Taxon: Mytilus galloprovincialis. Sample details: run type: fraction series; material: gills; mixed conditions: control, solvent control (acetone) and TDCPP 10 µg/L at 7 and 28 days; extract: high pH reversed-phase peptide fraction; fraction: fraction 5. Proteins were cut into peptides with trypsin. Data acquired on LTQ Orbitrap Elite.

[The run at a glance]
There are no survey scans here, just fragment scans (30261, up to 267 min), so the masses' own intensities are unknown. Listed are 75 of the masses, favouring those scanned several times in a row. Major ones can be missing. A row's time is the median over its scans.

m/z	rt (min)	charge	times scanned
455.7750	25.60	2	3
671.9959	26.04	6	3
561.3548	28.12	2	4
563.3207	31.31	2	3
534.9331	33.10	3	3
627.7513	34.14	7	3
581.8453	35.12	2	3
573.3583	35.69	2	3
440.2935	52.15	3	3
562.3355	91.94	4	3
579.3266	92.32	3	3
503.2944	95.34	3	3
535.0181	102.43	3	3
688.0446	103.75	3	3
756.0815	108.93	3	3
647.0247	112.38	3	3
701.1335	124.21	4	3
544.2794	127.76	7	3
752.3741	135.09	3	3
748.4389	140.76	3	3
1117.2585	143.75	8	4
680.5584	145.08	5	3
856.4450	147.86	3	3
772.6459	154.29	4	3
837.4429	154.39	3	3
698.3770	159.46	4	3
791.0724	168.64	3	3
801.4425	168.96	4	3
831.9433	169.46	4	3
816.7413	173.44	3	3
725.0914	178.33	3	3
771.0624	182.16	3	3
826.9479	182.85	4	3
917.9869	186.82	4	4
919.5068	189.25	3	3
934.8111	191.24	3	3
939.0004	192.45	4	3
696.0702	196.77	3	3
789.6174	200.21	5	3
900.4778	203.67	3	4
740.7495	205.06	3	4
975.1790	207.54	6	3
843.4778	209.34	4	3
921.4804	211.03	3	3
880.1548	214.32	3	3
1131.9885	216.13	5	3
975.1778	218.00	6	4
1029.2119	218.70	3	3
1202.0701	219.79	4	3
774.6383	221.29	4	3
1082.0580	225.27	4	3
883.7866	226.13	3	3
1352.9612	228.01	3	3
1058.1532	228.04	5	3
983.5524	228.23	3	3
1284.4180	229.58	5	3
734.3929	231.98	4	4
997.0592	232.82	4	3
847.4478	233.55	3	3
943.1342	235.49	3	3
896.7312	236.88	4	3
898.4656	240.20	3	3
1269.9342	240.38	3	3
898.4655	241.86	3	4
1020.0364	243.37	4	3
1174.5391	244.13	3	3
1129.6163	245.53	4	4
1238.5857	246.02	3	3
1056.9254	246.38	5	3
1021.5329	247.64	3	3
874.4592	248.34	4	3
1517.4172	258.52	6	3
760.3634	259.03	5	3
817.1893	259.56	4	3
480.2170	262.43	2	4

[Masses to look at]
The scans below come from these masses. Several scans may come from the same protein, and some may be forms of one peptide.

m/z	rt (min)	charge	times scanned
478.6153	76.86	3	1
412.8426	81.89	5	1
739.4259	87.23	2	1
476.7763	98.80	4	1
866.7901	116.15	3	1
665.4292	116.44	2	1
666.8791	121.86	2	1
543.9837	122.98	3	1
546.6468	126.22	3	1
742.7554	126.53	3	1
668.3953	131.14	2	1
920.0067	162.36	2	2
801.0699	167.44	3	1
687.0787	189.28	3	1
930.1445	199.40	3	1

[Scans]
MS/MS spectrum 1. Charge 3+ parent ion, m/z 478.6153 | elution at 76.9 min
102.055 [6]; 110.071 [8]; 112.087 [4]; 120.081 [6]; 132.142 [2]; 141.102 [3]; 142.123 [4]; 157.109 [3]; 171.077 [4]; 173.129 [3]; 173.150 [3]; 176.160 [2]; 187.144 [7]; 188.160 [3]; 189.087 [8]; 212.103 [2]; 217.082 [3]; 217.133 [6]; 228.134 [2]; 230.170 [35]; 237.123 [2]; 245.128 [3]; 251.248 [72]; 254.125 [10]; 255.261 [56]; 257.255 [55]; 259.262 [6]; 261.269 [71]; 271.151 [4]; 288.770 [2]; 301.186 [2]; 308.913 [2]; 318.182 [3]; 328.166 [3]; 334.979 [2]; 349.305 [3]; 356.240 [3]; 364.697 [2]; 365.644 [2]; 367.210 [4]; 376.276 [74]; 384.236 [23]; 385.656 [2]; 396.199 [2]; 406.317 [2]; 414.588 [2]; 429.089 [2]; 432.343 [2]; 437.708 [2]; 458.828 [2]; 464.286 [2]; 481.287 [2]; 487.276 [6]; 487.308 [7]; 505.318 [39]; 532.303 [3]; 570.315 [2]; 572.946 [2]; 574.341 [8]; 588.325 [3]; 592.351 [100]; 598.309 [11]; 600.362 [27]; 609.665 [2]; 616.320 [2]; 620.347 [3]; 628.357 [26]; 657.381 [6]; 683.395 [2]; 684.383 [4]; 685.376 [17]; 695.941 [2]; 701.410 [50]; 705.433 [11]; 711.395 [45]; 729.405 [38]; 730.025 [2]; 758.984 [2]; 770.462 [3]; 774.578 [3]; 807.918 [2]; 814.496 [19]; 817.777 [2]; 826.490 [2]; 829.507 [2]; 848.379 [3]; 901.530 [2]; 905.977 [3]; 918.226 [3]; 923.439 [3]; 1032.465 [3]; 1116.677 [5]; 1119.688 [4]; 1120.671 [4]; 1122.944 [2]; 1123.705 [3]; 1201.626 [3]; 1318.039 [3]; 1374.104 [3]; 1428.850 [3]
Peaks accounted for: 592.35 y3; 376.28 y1; 701.41 a6; 711.40 b6-H2O; 505.32 y2; 729.41 b6; 230.17 tag ion; 600.36 a5; 628.36 b5; 384.24 b3; 705.43 y4; 574.34 y3-H2O; 487.31 y2-H2O; 120.08 imm(F); 102.06 imm(E); 112.09 imm(R-NH3); 367.21 b3-NH3; 356.24 a3; 481.29 b4; 228.13 b2
Top candidate: LNRPFTLSEK(tmt)
ID confidence: 99%
Alternative assignments: none found
From: Aconitate hydratase, mitochondrial (MGAL_10B008954, A0A8B6CGZ3)

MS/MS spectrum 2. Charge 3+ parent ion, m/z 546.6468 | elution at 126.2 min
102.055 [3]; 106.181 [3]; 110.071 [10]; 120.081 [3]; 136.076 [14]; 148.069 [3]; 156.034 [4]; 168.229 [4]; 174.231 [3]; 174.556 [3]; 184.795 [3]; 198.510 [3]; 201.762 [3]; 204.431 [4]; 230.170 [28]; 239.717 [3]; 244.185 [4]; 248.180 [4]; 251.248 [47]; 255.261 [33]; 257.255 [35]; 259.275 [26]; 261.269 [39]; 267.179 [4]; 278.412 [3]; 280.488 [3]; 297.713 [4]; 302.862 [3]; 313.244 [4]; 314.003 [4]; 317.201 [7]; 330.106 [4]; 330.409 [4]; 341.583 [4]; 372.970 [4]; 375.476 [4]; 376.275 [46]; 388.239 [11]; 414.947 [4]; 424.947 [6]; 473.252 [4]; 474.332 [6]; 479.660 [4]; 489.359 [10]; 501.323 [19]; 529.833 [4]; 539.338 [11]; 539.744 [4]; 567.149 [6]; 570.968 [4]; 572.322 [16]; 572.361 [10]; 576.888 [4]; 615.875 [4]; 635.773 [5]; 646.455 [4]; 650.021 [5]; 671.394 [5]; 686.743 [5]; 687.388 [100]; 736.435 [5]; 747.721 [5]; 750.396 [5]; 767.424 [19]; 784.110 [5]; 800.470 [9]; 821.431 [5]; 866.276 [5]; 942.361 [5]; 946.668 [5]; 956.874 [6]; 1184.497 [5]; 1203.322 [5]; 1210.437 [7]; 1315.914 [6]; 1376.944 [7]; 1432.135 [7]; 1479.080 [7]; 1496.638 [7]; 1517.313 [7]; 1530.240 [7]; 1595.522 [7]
Peaks accounted for: 687.39 b5; 376.28 y1; 230.17 tag ion; 501.32 b3; 767.42 y4; 136.08 imm(Y); 539.34 y2; 388.24 b2; 572.36 b4; 800.47 b6; 317.20 b1; 750.40 y4-NH3; 821.43 y5-NH3
Top candidate: (tmt)-SAIADLANNYK(tmt)
ID confidence: 99%
Alternative assignments: none found
From: Aconitate hydratase, mitochondrial (MGAL_10B008954, A0A8B6CGZ3)

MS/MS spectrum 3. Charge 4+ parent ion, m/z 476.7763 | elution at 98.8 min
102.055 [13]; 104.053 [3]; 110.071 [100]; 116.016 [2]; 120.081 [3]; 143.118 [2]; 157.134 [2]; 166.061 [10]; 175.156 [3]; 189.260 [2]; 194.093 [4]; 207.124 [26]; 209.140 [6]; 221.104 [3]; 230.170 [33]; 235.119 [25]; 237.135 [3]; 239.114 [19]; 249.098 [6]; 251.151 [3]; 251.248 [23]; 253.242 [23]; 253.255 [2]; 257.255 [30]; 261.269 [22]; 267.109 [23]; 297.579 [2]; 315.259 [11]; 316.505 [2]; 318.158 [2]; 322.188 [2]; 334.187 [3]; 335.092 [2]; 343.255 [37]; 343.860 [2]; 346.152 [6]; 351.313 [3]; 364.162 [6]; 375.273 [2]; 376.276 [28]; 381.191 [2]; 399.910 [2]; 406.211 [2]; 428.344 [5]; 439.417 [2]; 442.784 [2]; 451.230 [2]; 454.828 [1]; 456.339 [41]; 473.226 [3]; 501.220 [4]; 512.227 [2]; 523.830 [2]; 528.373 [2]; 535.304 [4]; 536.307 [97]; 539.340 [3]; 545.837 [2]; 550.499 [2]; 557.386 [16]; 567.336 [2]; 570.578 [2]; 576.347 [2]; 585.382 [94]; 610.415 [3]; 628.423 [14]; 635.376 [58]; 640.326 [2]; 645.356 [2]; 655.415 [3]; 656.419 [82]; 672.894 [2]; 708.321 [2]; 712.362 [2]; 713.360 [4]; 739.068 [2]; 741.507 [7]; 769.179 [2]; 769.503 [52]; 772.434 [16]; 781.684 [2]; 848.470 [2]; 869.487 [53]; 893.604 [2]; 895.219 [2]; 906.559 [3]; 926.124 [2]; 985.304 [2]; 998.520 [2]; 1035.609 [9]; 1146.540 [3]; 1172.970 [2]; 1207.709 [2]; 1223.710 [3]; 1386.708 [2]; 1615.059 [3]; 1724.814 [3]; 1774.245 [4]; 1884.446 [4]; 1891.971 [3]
Peaks accounted for: 110.07 imm(H); 536.31 y2; 585.38 b3; 656.42 b4; 635.38 y3; 869.49 y5; 769.50 b5; 456.34 b2; 343.26 b1; 230.17 tag ion; 376.28 y1; 207.12 internal-PH-CO; 235.12 internal-PH; 267.11 internal-HE; 239.11 internal-HE-CO; 772.43 y4; 557.39 a3; 628.42 a4; 102.06 imm(E); 315.26 a1; 1035.61 b7; 741.51 a5; 346.15 internal-HEP-H2O; 249.10 internal-HE-H2O; 209.14 internal-HV-CO; 364.16 internal-HEP; 428.34 a2; 501.22 internal-HEPH; 906.56 b6; 251.15 internal-IH; 237.14 internal-HV; 334.19 internal-PHV; 322.19 internal-AIH; 451.23 internal-EAIH
Top candidate: (tmt)-LIEAIHEPHVC(cam)K(tmt)
ID confidence: 99%
Alternative assignments: none found
From: CCHC-type domain-containing protein (MGAL_10B061343, A0A8B6F950)

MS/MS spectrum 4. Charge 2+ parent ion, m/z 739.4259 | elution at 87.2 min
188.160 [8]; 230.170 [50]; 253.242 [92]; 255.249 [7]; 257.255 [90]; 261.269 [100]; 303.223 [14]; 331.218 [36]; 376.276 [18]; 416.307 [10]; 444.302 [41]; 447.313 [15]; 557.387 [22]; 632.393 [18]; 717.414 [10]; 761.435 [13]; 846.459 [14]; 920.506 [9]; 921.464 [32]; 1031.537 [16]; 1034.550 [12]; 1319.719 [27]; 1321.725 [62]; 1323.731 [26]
Peaks accounted for: 230.17 tag ion; 444.30 b2; 331.22 b1; 921.46 y6; 557.39 b3; 632.39 y4; 376.28 y1; 1031.54 b7; 447.31 y2; 846.46 b5; 303.22 a1; 761.44 y5; 1034.55 y7; 416.31 a2; 717.41 b4
Top candidate: (tmt)-TLIC(cam)EGQAK(tmt)
ID confidence: 99%
Alternative assignments: none found
From: EF-hand domain-containing protein (MGAL_10B062738, A0A8B6DEQ8)

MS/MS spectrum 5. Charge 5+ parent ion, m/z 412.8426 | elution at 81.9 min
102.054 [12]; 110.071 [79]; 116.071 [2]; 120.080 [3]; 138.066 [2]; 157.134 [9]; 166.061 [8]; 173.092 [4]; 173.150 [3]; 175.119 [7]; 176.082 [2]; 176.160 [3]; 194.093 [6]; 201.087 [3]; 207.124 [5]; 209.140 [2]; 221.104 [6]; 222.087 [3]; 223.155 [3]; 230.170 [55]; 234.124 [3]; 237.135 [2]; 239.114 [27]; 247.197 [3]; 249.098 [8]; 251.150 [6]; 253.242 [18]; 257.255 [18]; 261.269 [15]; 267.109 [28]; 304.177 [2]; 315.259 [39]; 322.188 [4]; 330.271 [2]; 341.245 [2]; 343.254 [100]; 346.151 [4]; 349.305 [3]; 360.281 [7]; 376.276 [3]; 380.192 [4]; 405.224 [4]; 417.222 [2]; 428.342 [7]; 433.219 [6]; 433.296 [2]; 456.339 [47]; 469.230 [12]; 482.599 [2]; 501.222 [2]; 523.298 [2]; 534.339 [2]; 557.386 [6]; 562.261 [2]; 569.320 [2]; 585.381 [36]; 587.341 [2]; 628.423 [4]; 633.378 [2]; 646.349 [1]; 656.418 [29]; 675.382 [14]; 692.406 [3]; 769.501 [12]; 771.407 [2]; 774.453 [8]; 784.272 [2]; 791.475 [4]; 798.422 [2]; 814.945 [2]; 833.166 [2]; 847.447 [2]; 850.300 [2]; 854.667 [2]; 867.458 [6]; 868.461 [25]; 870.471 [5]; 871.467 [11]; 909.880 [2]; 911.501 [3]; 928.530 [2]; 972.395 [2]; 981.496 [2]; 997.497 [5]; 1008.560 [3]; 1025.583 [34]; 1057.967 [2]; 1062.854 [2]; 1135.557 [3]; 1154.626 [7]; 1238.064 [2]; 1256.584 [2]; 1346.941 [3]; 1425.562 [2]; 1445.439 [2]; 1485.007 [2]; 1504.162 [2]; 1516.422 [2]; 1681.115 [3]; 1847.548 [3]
Against scan 3, the neutral mass is about 156.10 Da heavier. Recurring here: that scan's b1, b2, b3, b4 and b5. Shifted by that mass: that scan's y2 to 692.41 (y3 here), y3 to 791.48 (y4 here), y4 to 928.53 (y5 here), y5 to 1025.58 (y6 here).
Peaks accounted for: 343.25 b1; 110.07 imm(H); 230.17 tag ion; 456.34 b2; 315.26 a1; 585.38 b3; 1025.58 y6; 656.42 b4; 267.11 internal-HE; 239.11 internal-HE-CO; 675.38 y3-NH3; 102.05 imm(E); 769.50 b5; 249.10 internal-HE-H2O; 774.45 y4-NH3; 428.34 a2; 1154.63 y7; 175.12 y1; 557.39 a3; 251.15 internal-IH; 173.09 internal-EA-CO; 791.48 y4; 380.19 internal-IHE; 322.19 internal-AIH; 628.42 a4; 201.09 internal-EA; 692.41 y3; 1008.56 y6-NH3; 223.16 internal-IH-CO; 911.50 y5-NH3; 237.14 internal-HV; 209.14 internal-HV-CO; 501.22 internal-HEPH; 928.53 y5; 646.35 y8 2+
Top candidate: (tmt)-LIEAIHEPHVC(cam)K(tmt)R
ID confidence: 99%
Alternative assignments: none found
From: CCHC-type domain-containing protein (MGAL_10B061343, A0A8B6F950)

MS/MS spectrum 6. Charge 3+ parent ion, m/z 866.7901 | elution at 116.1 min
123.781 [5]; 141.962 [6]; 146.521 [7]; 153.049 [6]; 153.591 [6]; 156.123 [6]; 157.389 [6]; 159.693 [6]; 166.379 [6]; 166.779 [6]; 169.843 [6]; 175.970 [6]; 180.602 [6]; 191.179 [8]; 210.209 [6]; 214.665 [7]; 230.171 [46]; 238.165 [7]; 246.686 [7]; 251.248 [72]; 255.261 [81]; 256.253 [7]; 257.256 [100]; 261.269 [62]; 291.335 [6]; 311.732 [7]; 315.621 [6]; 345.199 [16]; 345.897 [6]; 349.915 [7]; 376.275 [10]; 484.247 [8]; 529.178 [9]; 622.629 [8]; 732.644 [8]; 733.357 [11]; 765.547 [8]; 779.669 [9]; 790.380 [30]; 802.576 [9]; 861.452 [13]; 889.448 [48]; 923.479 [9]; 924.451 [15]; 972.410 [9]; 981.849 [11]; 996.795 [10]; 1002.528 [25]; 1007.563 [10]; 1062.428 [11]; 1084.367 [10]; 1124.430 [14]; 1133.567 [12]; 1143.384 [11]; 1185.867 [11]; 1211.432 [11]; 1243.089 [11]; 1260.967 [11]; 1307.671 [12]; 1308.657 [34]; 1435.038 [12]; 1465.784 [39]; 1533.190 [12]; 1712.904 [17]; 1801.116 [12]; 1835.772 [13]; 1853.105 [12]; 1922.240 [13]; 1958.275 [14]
Peaks accounted for: 889.45 b7; 230.17 tag ion; 1465.78 y8; 790.38 b6; 1002.53 b8; 345.20 b1; 924.45 y5; 861.45 a7; 1133.57 b9; 733.36 b5; 376.28 y1
Top candidate: (tmt)-DVSSDGVIMPSK(tmt)C(cam)EVC(cam)K(tmt)
ID confidence: 99%
Alternative assignments: none found
From: CCHC-type domain-containing protein (MGAL_10B061343, A0A8B6F950)

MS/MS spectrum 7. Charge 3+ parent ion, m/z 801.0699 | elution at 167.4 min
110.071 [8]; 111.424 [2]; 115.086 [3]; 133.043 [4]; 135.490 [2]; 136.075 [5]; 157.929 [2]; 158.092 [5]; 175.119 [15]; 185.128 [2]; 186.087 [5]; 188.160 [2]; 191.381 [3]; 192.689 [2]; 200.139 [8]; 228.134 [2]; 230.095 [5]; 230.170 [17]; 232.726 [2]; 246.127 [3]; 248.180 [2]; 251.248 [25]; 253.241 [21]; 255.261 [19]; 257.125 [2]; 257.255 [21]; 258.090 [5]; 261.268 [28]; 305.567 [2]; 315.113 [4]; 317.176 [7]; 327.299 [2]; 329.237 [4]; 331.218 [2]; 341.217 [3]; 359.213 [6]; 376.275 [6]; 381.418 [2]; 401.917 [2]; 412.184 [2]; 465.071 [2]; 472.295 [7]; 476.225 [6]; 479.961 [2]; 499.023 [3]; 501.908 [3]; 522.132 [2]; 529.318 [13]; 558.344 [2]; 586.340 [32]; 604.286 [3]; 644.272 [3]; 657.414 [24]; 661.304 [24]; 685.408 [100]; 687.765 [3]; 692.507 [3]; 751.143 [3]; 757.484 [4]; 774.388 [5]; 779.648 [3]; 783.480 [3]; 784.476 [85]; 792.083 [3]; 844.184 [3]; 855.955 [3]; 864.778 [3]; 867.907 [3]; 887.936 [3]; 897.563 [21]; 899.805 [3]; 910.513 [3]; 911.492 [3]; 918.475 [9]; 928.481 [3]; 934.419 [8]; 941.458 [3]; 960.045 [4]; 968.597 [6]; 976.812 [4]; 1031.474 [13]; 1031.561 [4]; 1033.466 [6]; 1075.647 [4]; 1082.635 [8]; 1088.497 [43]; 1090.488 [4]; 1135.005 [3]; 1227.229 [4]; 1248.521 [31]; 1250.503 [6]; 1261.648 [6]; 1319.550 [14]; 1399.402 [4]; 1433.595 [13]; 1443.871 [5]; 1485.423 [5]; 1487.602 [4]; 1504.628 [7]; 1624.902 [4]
Peaks accounted for: 685.41 b5; 784.48 b6; 1088.50 y9; 586.34 b4; 1248.52 y10; 657.41 a5; 661.30 y5; 897.56 b7; 230.17 tag ion; 175.12 y1; 1319.55 y11; 529.32 b3; 1433.60 y12; 1031.47 y8; 934.42 y7; 1082.64 b9; 1504.63 y13; 472.30 b2; 359.21 b1; 476.23 y3; 968.60 b8; 186.09 internal-AN; 230.10 internal-PC(cam)-CO; 258.09 internal-PC(cam); 774.39 y6; 158.09 y1-NH3; 133.04 imm(C(cam)); 315.11 internal-C(cam)GP; 1487.60 y13-NH3; 604.29 y4; 644.27 y5-NH3; 558.34 a4; 185.13 internal-LA; 228.13 internal-IGG; 331.22 a1; 257.13 internal-ANA
Top candidate: (tmt)-EIGGVVLANAC(cam)GPC(cam)IGQWDR
ID confidence: 99%
Alternative assignments: none found
From: Aconitate hydratase, mitochondrial (MGAL_10B008954, A0A8B6CGZ3)

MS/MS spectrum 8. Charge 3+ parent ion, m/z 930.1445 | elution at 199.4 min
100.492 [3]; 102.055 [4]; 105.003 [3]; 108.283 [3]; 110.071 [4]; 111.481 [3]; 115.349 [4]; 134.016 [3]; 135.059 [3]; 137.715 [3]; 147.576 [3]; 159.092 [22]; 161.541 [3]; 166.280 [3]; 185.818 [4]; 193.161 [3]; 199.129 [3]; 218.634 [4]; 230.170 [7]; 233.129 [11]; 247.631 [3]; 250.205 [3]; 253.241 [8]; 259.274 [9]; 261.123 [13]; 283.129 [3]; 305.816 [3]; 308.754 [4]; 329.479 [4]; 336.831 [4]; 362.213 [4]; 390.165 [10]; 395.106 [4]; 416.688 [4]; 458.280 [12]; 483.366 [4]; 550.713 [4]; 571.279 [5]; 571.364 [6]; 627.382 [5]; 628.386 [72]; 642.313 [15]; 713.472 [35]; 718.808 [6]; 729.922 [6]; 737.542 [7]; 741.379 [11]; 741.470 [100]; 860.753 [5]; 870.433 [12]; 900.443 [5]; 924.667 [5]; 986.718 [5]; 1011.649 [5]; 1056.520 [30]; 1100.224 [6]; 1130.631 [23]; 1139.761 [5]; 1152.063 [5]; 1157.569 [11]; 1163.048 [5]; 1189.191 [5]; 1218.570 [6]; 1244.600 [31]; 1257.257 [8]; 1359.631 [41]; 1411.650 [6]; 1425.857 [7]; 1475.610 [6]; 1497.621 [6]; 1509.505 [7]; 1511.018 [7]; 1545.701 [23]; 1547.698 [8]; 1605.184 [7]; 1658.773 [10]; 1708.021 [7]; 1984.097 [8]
Peaks accounted for: 741.47 b5; 628.39 b4; 1359.63 y12; 713.47 a5; 1244.60 y11; 1056.52 y9; 1130.63 b8; 1545.70 y13; 159.09 imm(W); 642.31 y5; 261.12 internal-PY; 458.28 b2; 870.43 y7; 1157.57 y10; 741.38 y6; 233.13 internal-PY-CO; 390.17 internal-PYE; 1658.77 y14; 230.17 tag ion; 571.36 b3; 571.28 y4; 102.06 imm(E); 110.07 imm(H)
Top candidate: (tmt)-VELGIPYELWDSTSVEVAHMQR
ID confidence: 99%
Alternative assignments: none found
From: CCHC-type domain-containing protein (MGAL_10B061343, A0A8B6F950)

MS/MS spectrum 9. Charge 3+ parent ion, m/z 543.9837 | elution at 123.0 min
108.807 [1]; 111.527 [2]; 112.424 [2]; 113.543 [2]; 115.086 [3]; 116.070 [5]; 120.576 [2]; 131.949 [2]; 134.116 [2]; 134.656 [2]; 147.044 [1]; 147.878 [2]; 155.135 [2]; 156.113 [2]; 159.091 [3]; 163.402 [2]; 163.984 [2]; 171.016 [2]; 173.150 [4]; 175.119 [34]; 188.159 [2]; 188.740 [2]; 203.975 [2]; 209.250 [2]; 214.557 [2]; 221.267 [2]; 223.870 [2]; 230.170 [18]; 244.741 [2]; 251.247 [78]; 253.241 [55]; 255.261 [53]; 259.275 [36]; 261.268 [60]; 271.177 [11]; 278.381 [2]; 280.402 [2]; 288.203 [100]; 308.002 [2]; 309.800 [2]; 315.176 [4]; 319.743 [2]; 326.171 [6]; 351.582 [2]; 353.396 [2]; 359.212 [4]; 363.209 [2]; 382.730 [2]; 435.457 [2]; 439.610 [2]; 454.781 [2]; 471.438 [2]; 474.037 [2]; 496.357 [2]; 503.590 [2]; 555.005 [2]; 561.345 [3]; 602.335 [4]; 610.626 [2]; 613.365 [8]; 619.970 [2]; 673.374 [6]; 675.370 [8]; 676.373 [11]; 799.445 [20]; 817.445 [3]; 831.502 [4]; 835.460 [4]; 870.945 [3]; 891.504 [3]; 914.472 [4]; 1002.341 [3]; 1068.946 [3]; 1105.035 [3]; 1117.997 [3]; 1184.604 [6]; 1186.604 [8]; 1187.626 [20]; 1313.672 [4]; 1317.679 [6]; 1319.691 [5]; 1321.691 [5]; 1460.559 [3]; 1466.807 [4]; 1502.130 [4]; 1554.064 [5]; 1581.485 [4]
Peaks accounted for: 288.20 y2; 175.12 y1; 799.45 y6; 230.17 tag ion; 271.18 y2-NH3; 613.37 y5; 326.17 internal-PLD; 914.47 y7; 831.50 b3; 359.21 b1; 159.09 imm(W)
Top candidate: (tmt)-EK(tmt)DWPLDIR
ID confidence: 99%
Alternative assignments: none found
From: Aconitate hydratase, mitochondrial (MGAL_10B008954, A0A8B6CGZ3)

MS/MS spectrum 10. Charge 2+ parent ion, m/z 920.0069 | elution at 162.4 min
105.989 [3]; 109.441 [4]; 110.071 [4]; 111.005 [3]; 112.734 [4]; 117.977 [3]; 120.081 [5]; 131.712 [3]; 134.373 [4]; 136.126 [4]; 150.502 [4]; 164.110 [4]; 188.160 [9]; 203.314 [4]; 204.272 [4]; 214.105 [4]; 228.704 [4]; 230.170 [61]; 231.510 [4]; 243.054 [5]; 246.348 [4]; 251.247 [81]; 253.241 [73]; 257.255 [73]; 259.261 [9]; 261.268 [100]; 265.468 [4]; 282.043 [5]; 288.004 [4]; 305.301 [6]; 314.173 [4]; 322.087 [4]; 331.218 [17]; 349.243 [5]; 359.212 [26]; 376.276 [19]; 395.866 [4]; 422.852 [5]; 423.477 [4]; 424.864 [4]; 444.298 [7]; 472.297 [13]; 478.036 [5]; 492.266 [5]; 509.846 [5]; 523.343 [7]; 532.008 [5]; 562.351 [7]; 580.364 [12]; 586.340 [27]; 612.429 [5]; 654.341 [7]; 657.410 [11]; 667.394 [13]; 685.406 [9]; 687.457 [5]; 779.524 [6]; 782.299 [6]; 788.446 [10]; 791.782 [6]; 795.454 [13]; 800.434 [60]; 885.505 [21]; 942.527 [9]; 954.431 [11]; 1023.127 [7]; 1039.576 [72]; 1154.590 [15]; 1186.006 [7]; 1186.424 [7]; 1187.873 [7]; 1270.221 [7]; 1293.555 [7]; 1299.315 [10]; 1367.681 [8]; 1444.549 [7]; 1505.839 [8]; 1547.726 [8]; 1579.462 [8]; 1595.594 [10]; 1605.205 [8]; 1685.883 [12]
Peaks accounted for: 1039.58 y7; 230.17 tag ion; 800.43 b5; 586.34 b3; 359.21 b1; 376.28 y1; 331.22 a1; 667.39 y4; 472.30 b2; 795.45 y5; 580.36 y3; 657.41 a4; 685.41 b4; 942.53 y6; 444.30 a2; 523.34 y2; 562.35 y3-H2O; 120.08 imm(F)
Top candidate: (tmt)-EINVDPFQSGFK(tmt)
ID confidence: 99%
Alternative assignments: none found
From: RHD domain-containing protein (MGAL_10B092256A, A0A8B6BWC1)

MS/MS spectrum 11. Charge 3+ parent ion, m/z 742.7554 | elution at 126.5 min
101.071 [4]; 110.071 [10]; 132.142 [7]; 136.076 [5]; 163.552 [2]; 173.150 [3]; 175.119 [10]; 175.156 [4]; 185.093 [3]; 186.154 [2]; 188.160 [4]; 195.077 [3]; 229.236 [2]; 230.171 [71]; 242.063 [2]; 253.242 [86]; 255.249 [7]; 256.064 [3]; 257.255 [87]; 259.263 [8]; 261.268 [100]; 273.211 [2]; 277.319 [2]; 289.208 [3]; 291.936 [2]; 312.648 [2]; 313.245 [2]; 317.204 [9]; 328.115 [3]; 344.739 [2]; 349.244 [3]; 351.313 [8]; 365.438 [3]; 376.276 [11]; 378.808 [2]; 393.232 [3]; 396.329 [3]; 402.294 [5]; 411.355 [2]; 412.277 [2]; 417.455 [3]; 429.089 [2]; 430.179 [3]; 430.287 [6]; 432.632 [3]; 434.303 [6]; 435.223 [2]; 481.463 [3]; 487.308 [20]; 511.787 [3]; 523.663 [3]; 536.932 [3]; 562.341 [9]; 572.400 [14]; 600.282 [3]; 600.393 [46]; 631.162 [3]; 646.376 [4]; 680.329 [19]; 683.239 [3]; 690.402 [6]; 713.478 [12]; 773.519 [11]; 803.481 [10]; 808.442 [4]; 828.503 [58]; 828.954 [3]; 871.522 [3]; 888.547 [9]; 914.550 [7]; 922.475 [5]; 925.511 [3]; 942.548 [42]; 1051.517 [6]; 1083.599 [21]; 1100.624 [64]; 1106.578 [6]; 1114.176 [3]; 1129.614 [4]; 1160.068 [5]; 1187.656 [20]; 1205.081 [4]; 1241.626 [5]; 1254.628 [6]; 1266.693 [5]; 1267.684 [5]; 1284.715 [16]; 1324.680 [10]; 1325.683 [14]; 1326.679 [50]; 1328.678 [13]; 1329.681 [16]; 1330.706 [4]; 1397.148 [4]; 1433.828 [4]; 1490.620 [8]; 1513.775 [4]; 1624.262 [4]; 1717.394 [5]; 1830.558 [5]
Peaks accounted for: 230.17 tag ion; 1100.62 y7; 828.50 b6; 600.39 b4; 942.55 b7; 1083.60 y7-NH3; 1187.66 y8; 487.31 b3; 1284.72 y9; 572.40 a4; 713.48 b5; 773.52 y4; 175.12 y1; 888.55 y5; 317.20 b1; 914.55 a7; 430.29 b2; 402.29 a2; 1267.68 y9-NH3; 1266.69 y9-H2O; 1513.78 y11; 101.07 imm(Q); 871.52 y5-NH3; 289.21 a1; 328.12 internal-PDD; 925.51 b7-NH3; 412.28 b2-H2O
Top candidate: (tmt)-SLGLLDNPSPDDIK(tmt)QR
ID confidence: 99%
Alternative assignments: none found
From: RHD domain-containing protein (MGAL_10B092256A, A0A8B6BWC1)

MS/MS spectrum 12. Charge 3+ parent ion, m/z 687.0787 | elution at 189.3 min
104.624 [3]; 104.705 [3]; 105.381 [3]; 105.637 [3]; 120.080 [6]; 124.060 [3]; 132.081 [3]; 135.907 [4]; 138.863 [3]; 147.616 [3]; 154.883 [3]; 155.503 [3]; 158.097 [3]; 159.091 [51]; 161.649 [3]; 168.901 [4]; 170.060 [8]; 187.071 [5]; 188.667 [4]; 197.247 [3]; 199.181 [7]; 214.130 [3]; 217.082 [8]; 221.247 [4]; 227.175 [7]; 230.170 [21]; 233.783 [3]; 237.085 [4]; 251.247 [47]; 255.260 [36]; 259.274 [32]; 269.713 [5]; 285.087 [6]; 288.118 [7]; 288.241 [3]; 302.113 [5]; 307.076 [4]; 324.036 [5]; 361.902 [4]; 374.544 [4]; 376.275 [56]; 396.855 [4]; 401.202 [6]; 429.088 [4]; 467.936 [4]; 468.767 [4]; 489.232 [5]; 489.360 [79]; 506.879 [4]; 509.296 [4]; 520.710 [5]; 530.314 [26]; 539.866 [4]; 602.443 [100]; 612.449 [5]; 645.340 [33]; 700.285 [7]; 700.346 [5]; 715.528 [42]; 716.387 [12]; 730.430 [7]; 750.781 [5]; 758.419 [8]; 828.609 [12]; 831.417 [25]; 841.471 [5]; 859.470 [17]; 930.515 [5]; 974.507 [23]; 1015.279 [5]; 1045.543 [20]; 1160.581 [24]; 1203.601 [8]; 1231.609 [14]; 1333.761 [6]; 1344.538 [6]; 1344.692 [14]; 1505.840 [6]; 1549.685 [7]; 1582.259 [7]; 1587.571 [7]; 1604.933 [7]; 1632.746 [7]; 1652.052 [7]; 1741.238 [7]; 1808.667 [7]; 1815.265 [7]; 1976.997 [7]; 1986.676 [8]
Peaks accounted for: 602.44 y3; 489.36 y2; 376.28 y1; 159.09 imm(W); 715.53 y4; 645.34 internal-DGK(tmt)D; 530.31 internal-DGK(tmt); 831.42 b5; 1160.58 b8; 230.17 tag ion; 1045.54 b7; 1344.69 b10; 1231.61 b9; 828.61 y5; 716.39 b4; 217.08 internal-TD; 227.18 internal-LI; 288.12 internal-TDA; 199.18 internal-LI-CO; 401.20 internal-ITDA; 187.07 internal-DA; 302.11 b2
Top candidate: WDGK(tmt)DITDALILIK(tmt)
ID confidence: 99%
Alternative assignments: none found
From: Aconitate hydratase, mitochondrial (MGAL_10B008954, A0A8B6CGZ3)

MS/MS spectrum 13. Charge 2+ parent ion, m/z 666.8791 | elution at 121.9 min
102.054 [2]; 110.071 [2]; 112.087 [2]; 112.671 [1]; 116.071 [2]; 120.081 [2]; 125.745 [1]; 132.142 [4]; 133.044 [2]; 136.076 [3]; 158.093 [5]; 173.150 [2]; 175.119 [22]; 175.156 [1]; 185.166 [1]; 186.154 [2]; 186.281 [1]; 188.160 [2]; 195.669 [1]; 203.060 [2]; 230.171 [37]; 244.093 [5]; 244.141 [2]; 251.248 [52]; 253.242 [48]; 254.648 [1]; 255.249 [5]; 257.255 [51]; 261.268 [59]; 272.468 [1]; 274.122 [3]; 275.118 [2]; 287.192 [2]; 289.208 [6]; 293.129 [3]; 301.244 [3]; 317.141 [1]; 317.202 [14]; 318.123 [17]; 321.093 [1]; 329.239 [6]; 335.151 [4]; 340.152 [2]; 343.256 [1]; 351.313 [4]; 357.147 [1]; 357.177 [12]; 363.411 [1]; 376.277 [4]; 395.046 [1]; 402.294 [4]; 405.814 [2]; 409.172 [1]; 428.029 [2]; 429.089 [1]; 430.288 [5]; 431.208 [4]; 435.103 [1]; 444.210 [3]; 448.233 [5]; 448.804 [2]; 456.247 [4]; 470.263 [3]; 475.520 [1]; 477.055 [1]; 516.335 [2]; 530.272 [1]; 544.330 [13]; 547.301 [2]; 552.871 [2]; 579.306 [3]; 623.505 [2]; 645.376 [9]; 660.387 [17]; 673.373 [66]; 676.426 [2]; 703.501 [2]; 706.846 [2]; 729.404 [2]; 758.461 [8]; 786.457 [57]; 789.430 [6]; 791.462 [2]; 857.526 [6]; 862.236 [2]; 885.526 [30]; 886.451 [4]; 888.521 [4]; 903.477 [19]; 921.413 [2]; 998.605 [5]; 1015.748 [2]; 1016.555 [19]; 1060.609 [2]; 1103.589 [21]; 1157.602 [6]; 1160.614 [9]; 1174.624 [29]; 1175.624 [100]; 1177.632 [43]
Peaks accounted for: 673.37 b4; 786.46 b5; 230.17 tag ion; 885.53 b6; 175.12 y1; 1016.56 y8; 903.48 y7; 318.12 y2-NH3; 660.39 y5; 317.20 b1; 544.33 b3; 357.18 internal-LNE; 645.38 a4; 758.46 a5; 289.21 a1; 857.53 a6; 789.43 y6; 448.23 y3; 430.29 b2; 998.61 b7; 158.09 y1-NH3; 431.21 y3-NH3; 456.25 internal-NELV; 335.15 y2; 402.29 a2; 886.45 y7-NH3; 470.26 internal-LNEL; 112.09 imm(R-NH3); 102.05 imm(E); 516.34 a3; 133.04 imm(C(cam)); 547.30 y4; 530.27 y4-NH3; 317.14 y2-H2O
Top candidate: (tmt)-SLNELVIC(cam)R
ID confidence: 99%
Alternative assignments: none found
From: RHD domain-containing protein (MGAL_10B092256A, A0A8B6BWC1)

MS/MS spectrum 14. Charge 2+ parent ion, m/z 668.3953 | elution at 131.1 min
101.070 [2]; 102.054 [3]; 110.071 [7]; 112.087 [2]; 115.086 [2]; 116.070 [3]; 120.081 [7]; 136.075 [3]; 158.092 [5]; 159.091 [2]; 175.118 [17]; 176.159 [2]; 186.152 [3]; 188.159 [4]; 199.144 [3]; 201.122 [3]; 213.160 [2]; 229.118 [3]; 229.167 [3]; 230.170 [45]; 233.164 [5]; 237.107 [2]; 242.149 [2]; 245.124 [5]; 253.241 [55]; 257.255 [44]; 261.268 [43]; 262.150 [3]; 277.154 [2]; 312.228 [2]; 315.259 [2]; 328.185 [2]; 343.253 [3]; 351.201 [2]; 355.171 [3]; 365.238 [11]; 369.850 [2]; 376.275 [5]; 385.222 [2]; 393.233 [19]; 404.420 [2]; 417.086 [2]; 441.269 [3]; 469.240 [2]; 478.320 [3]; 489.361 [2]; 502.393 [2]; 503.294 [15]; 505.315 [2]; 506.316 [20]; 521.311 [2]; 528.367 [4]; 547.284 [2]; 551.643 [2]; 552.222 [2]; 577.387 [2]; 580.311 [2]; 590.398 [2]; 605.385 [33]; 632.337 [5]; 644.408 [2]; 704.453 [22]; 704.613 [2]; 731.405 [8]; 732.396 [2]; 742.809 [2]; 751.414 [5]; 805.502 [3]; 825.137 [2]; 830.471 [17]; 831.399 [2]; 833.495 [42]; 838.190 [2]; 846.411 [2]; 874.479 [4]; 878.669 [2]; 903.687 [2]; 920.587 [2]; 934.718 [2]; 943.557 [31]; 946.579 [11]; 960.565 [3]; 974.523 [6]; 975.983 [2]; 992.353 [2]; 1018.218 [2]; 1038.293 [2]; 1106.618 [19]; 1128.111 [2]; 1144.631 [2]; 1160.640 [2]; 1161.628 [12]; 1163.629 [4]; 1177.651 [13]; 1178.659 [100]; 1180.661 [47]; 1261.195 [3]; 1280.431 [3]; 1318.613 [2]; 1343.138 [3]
Peaks accounted for: 230.17 tag ion; 833.50 b5; 605.39 b3; 943.56 y8; 704.45 b4; 506.32 b2; 393.23 b1; 830.47 y7; 175.12 y1; 503.29 y4; 946.58 b6; 365.24 a1; 731.41 y6; 632.34 y5; 245.12 y2-NH3; 158.09 y1-NH3; 441.27 internal-LVVE; 478.32 a2; 102.05 imm(E); 136.08 imm(Y); 262.15 y2; 805.50 a5; 101.07 imm(Q); 577.39 a3; 312.23 internal-LVV; 328.19 internal-VVE; 112.09 imm(R-NH3)
Top candidate: (tmt)-YLVVELQSR
ID confidence: 99%
Alternative assignments: none found
From: CCHC-type domain-containing protein (MGAL_10B061343, A0A8B6F950)

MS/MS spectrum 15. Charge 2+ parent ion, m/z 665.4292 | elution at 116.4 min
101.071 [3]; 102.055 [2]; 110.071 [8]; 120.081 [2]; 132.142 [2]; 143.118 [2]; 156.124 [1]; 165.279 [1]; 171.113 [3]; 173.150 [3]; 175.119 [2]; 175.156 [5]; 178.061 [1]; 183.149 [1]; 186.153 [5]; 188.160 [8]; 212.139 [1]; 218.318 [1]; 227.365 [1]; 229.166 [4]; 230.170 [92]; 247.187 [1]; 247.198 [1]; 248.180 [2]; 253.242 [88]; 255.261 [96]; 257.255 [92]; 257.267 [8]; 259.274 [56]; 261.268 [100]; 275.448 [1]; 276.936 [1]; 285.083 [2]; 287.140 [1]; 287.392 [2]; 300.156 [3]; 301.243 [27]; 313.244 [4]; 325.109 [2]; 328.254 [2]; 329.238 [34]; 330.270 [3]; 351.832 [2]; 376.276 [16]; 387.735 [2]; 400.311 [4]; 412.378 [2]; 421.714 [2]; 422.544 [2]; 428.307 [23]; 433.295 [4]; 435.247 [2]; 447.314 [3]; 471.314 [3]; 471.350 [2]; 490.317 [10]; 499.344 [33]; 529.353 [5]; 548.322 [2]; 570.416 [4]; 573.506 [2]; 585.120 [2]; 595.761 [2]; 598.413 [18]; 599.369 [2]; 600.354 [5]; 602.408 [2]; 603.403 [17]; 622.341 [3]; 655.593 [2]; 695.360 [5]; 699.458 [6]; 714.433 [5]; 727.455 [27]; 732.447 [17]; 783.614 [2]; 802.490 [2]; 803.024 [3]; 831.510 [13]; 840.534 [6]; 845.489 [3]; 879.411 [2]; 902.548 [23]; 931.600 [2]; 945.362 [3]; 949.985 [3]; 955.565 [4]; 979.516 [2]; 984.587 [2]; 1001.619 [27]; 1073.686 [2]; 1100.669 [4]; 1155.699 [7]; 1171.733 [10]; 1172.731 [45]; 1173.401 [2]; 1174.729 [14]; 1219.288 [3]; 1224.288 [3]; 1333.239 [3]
Peaks accounted for: 230.17 tag ion; 329.24 b1; 499.34 b3; 1001.62 y7; 727.46 b5; 301.24 a1; 428.31 b2; 902.55 y6; 598.41 b4; 603.40 y3; 732.45 y4; 376.28 y1; 831.51 y5; 490.32 y2; 840.53 b6; 699.46 a5; 714.43 y4-H2O; 400.31 a2; 570.42 a4; 300.16 internal-AVE; 984.59 y7-NH3; 471.35 a3; 102.06 imm(E)
Top candidate: (tmt)-VVAVELNK(tmt)
ID confidence: 99%
Alternative assignments: none found
From: Uncharacterized protein (MGAL_10B049120, A0A8B6BGQ2)

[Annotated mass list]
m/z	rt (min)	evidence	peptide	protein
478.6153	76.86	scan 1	LNRPFTLSEK(tmt)	Aconitate hydratase, mitochondrial (A0A8B6CGZ3)
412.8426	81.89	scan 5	(tmt)-LIEAIHEPHVC(cam)K(tmt)R	CCHC-type domain-containing protein (A0A8B6F950)
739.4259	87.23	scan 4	(tmt)-TLIC(cam)EGQAK(tmt)	EF-hand domain-containing protein (A0A8B6DEQ8)
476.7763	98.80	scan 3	(tmt)-LIEAIHEPHVC(cam)K(tmt)	CCHC-type domain-containing protein (A0A8B6F950)
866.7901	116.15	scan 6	(tmt)-DVSSDGVIMPSK(tmt)C(cam)EVC(cam)K(tmt)	CCHC-type domain-containing protein (A0A8B6F950)
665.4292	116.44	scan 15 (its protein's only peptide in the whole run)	(tmt)-VVAVELNK(tmt)	Uncharacterized protein (A0A8B6BGQ2) (rests on one peptide)
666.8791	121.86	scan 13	(tmt)-SLNELVIC(cam)R	RHD domain-containing protein (A0A8B6BWC1)
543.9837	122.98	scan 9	(tmt)-EK(tmt)DWPLDIR	Aconitate hydratase, mitochondrial (A0A8B6CGZ3)
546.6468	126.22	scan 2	(tmt)-SAIADLANNYK(tmt)	Aconitate hydratase, mitochondrial (A0A8B6CGZ3)
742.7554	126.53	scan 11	(tmt)-SLGLLDNPSPDDIK(tmt)QR	RHD domain-containing protein (A0A8B6BWC1)
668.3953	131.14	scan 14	(tmt)-YLVVELQSR	CCHC-type domain-containing protein (A0A8B6F950)
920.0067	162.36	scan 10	(tmt)-EINVDPFQSGFK(tmt)	RHD domain-containing protein (A0A8B6BWC1)
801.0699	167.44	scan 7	(tmt)-EIGGVVLANAC(cam)GPC(cam)IGQWDR	Aconitate hydratase, mitochondrial (A0A8B6CGZ3)
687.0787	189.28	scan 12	WDGK(tmt)DITDALILIK(tmt)	Aconitate hydratase, mitochondrial (A0A8B6CGZ3)
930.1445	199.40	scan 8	(tmt)-VELGIPYELWDSTSVEVAHMQR	CCHC-type domain-containing protein (A0A8B6F950)

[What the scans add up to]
- Scans 1, 2, 7, 9 and 12: 5 peptides of Aconitate hydratase, mitochondrial (MGAL_10B008954, A0A8B6CGZ3). These scans cover residues 61-70, 315-325, 372-380, 440-459 and 576-589 of its 782 residues.
- Scans 3, 5, 6, 8 and 14: 5 peptides of CCHC-type domain-containing protein (MGAL_10B061343, A0A8B6F950). These scans cover residues 24-49, 83-95 and 132-153 of its 544 residues.
- Scans 10, 11 and 13: 3 peptides of RHD domain-containing protein (MGAL_10B092256A, A0A8B6BWC1). These scans cover residues 244-255, 300-308 and 428-443 of its 634 residues.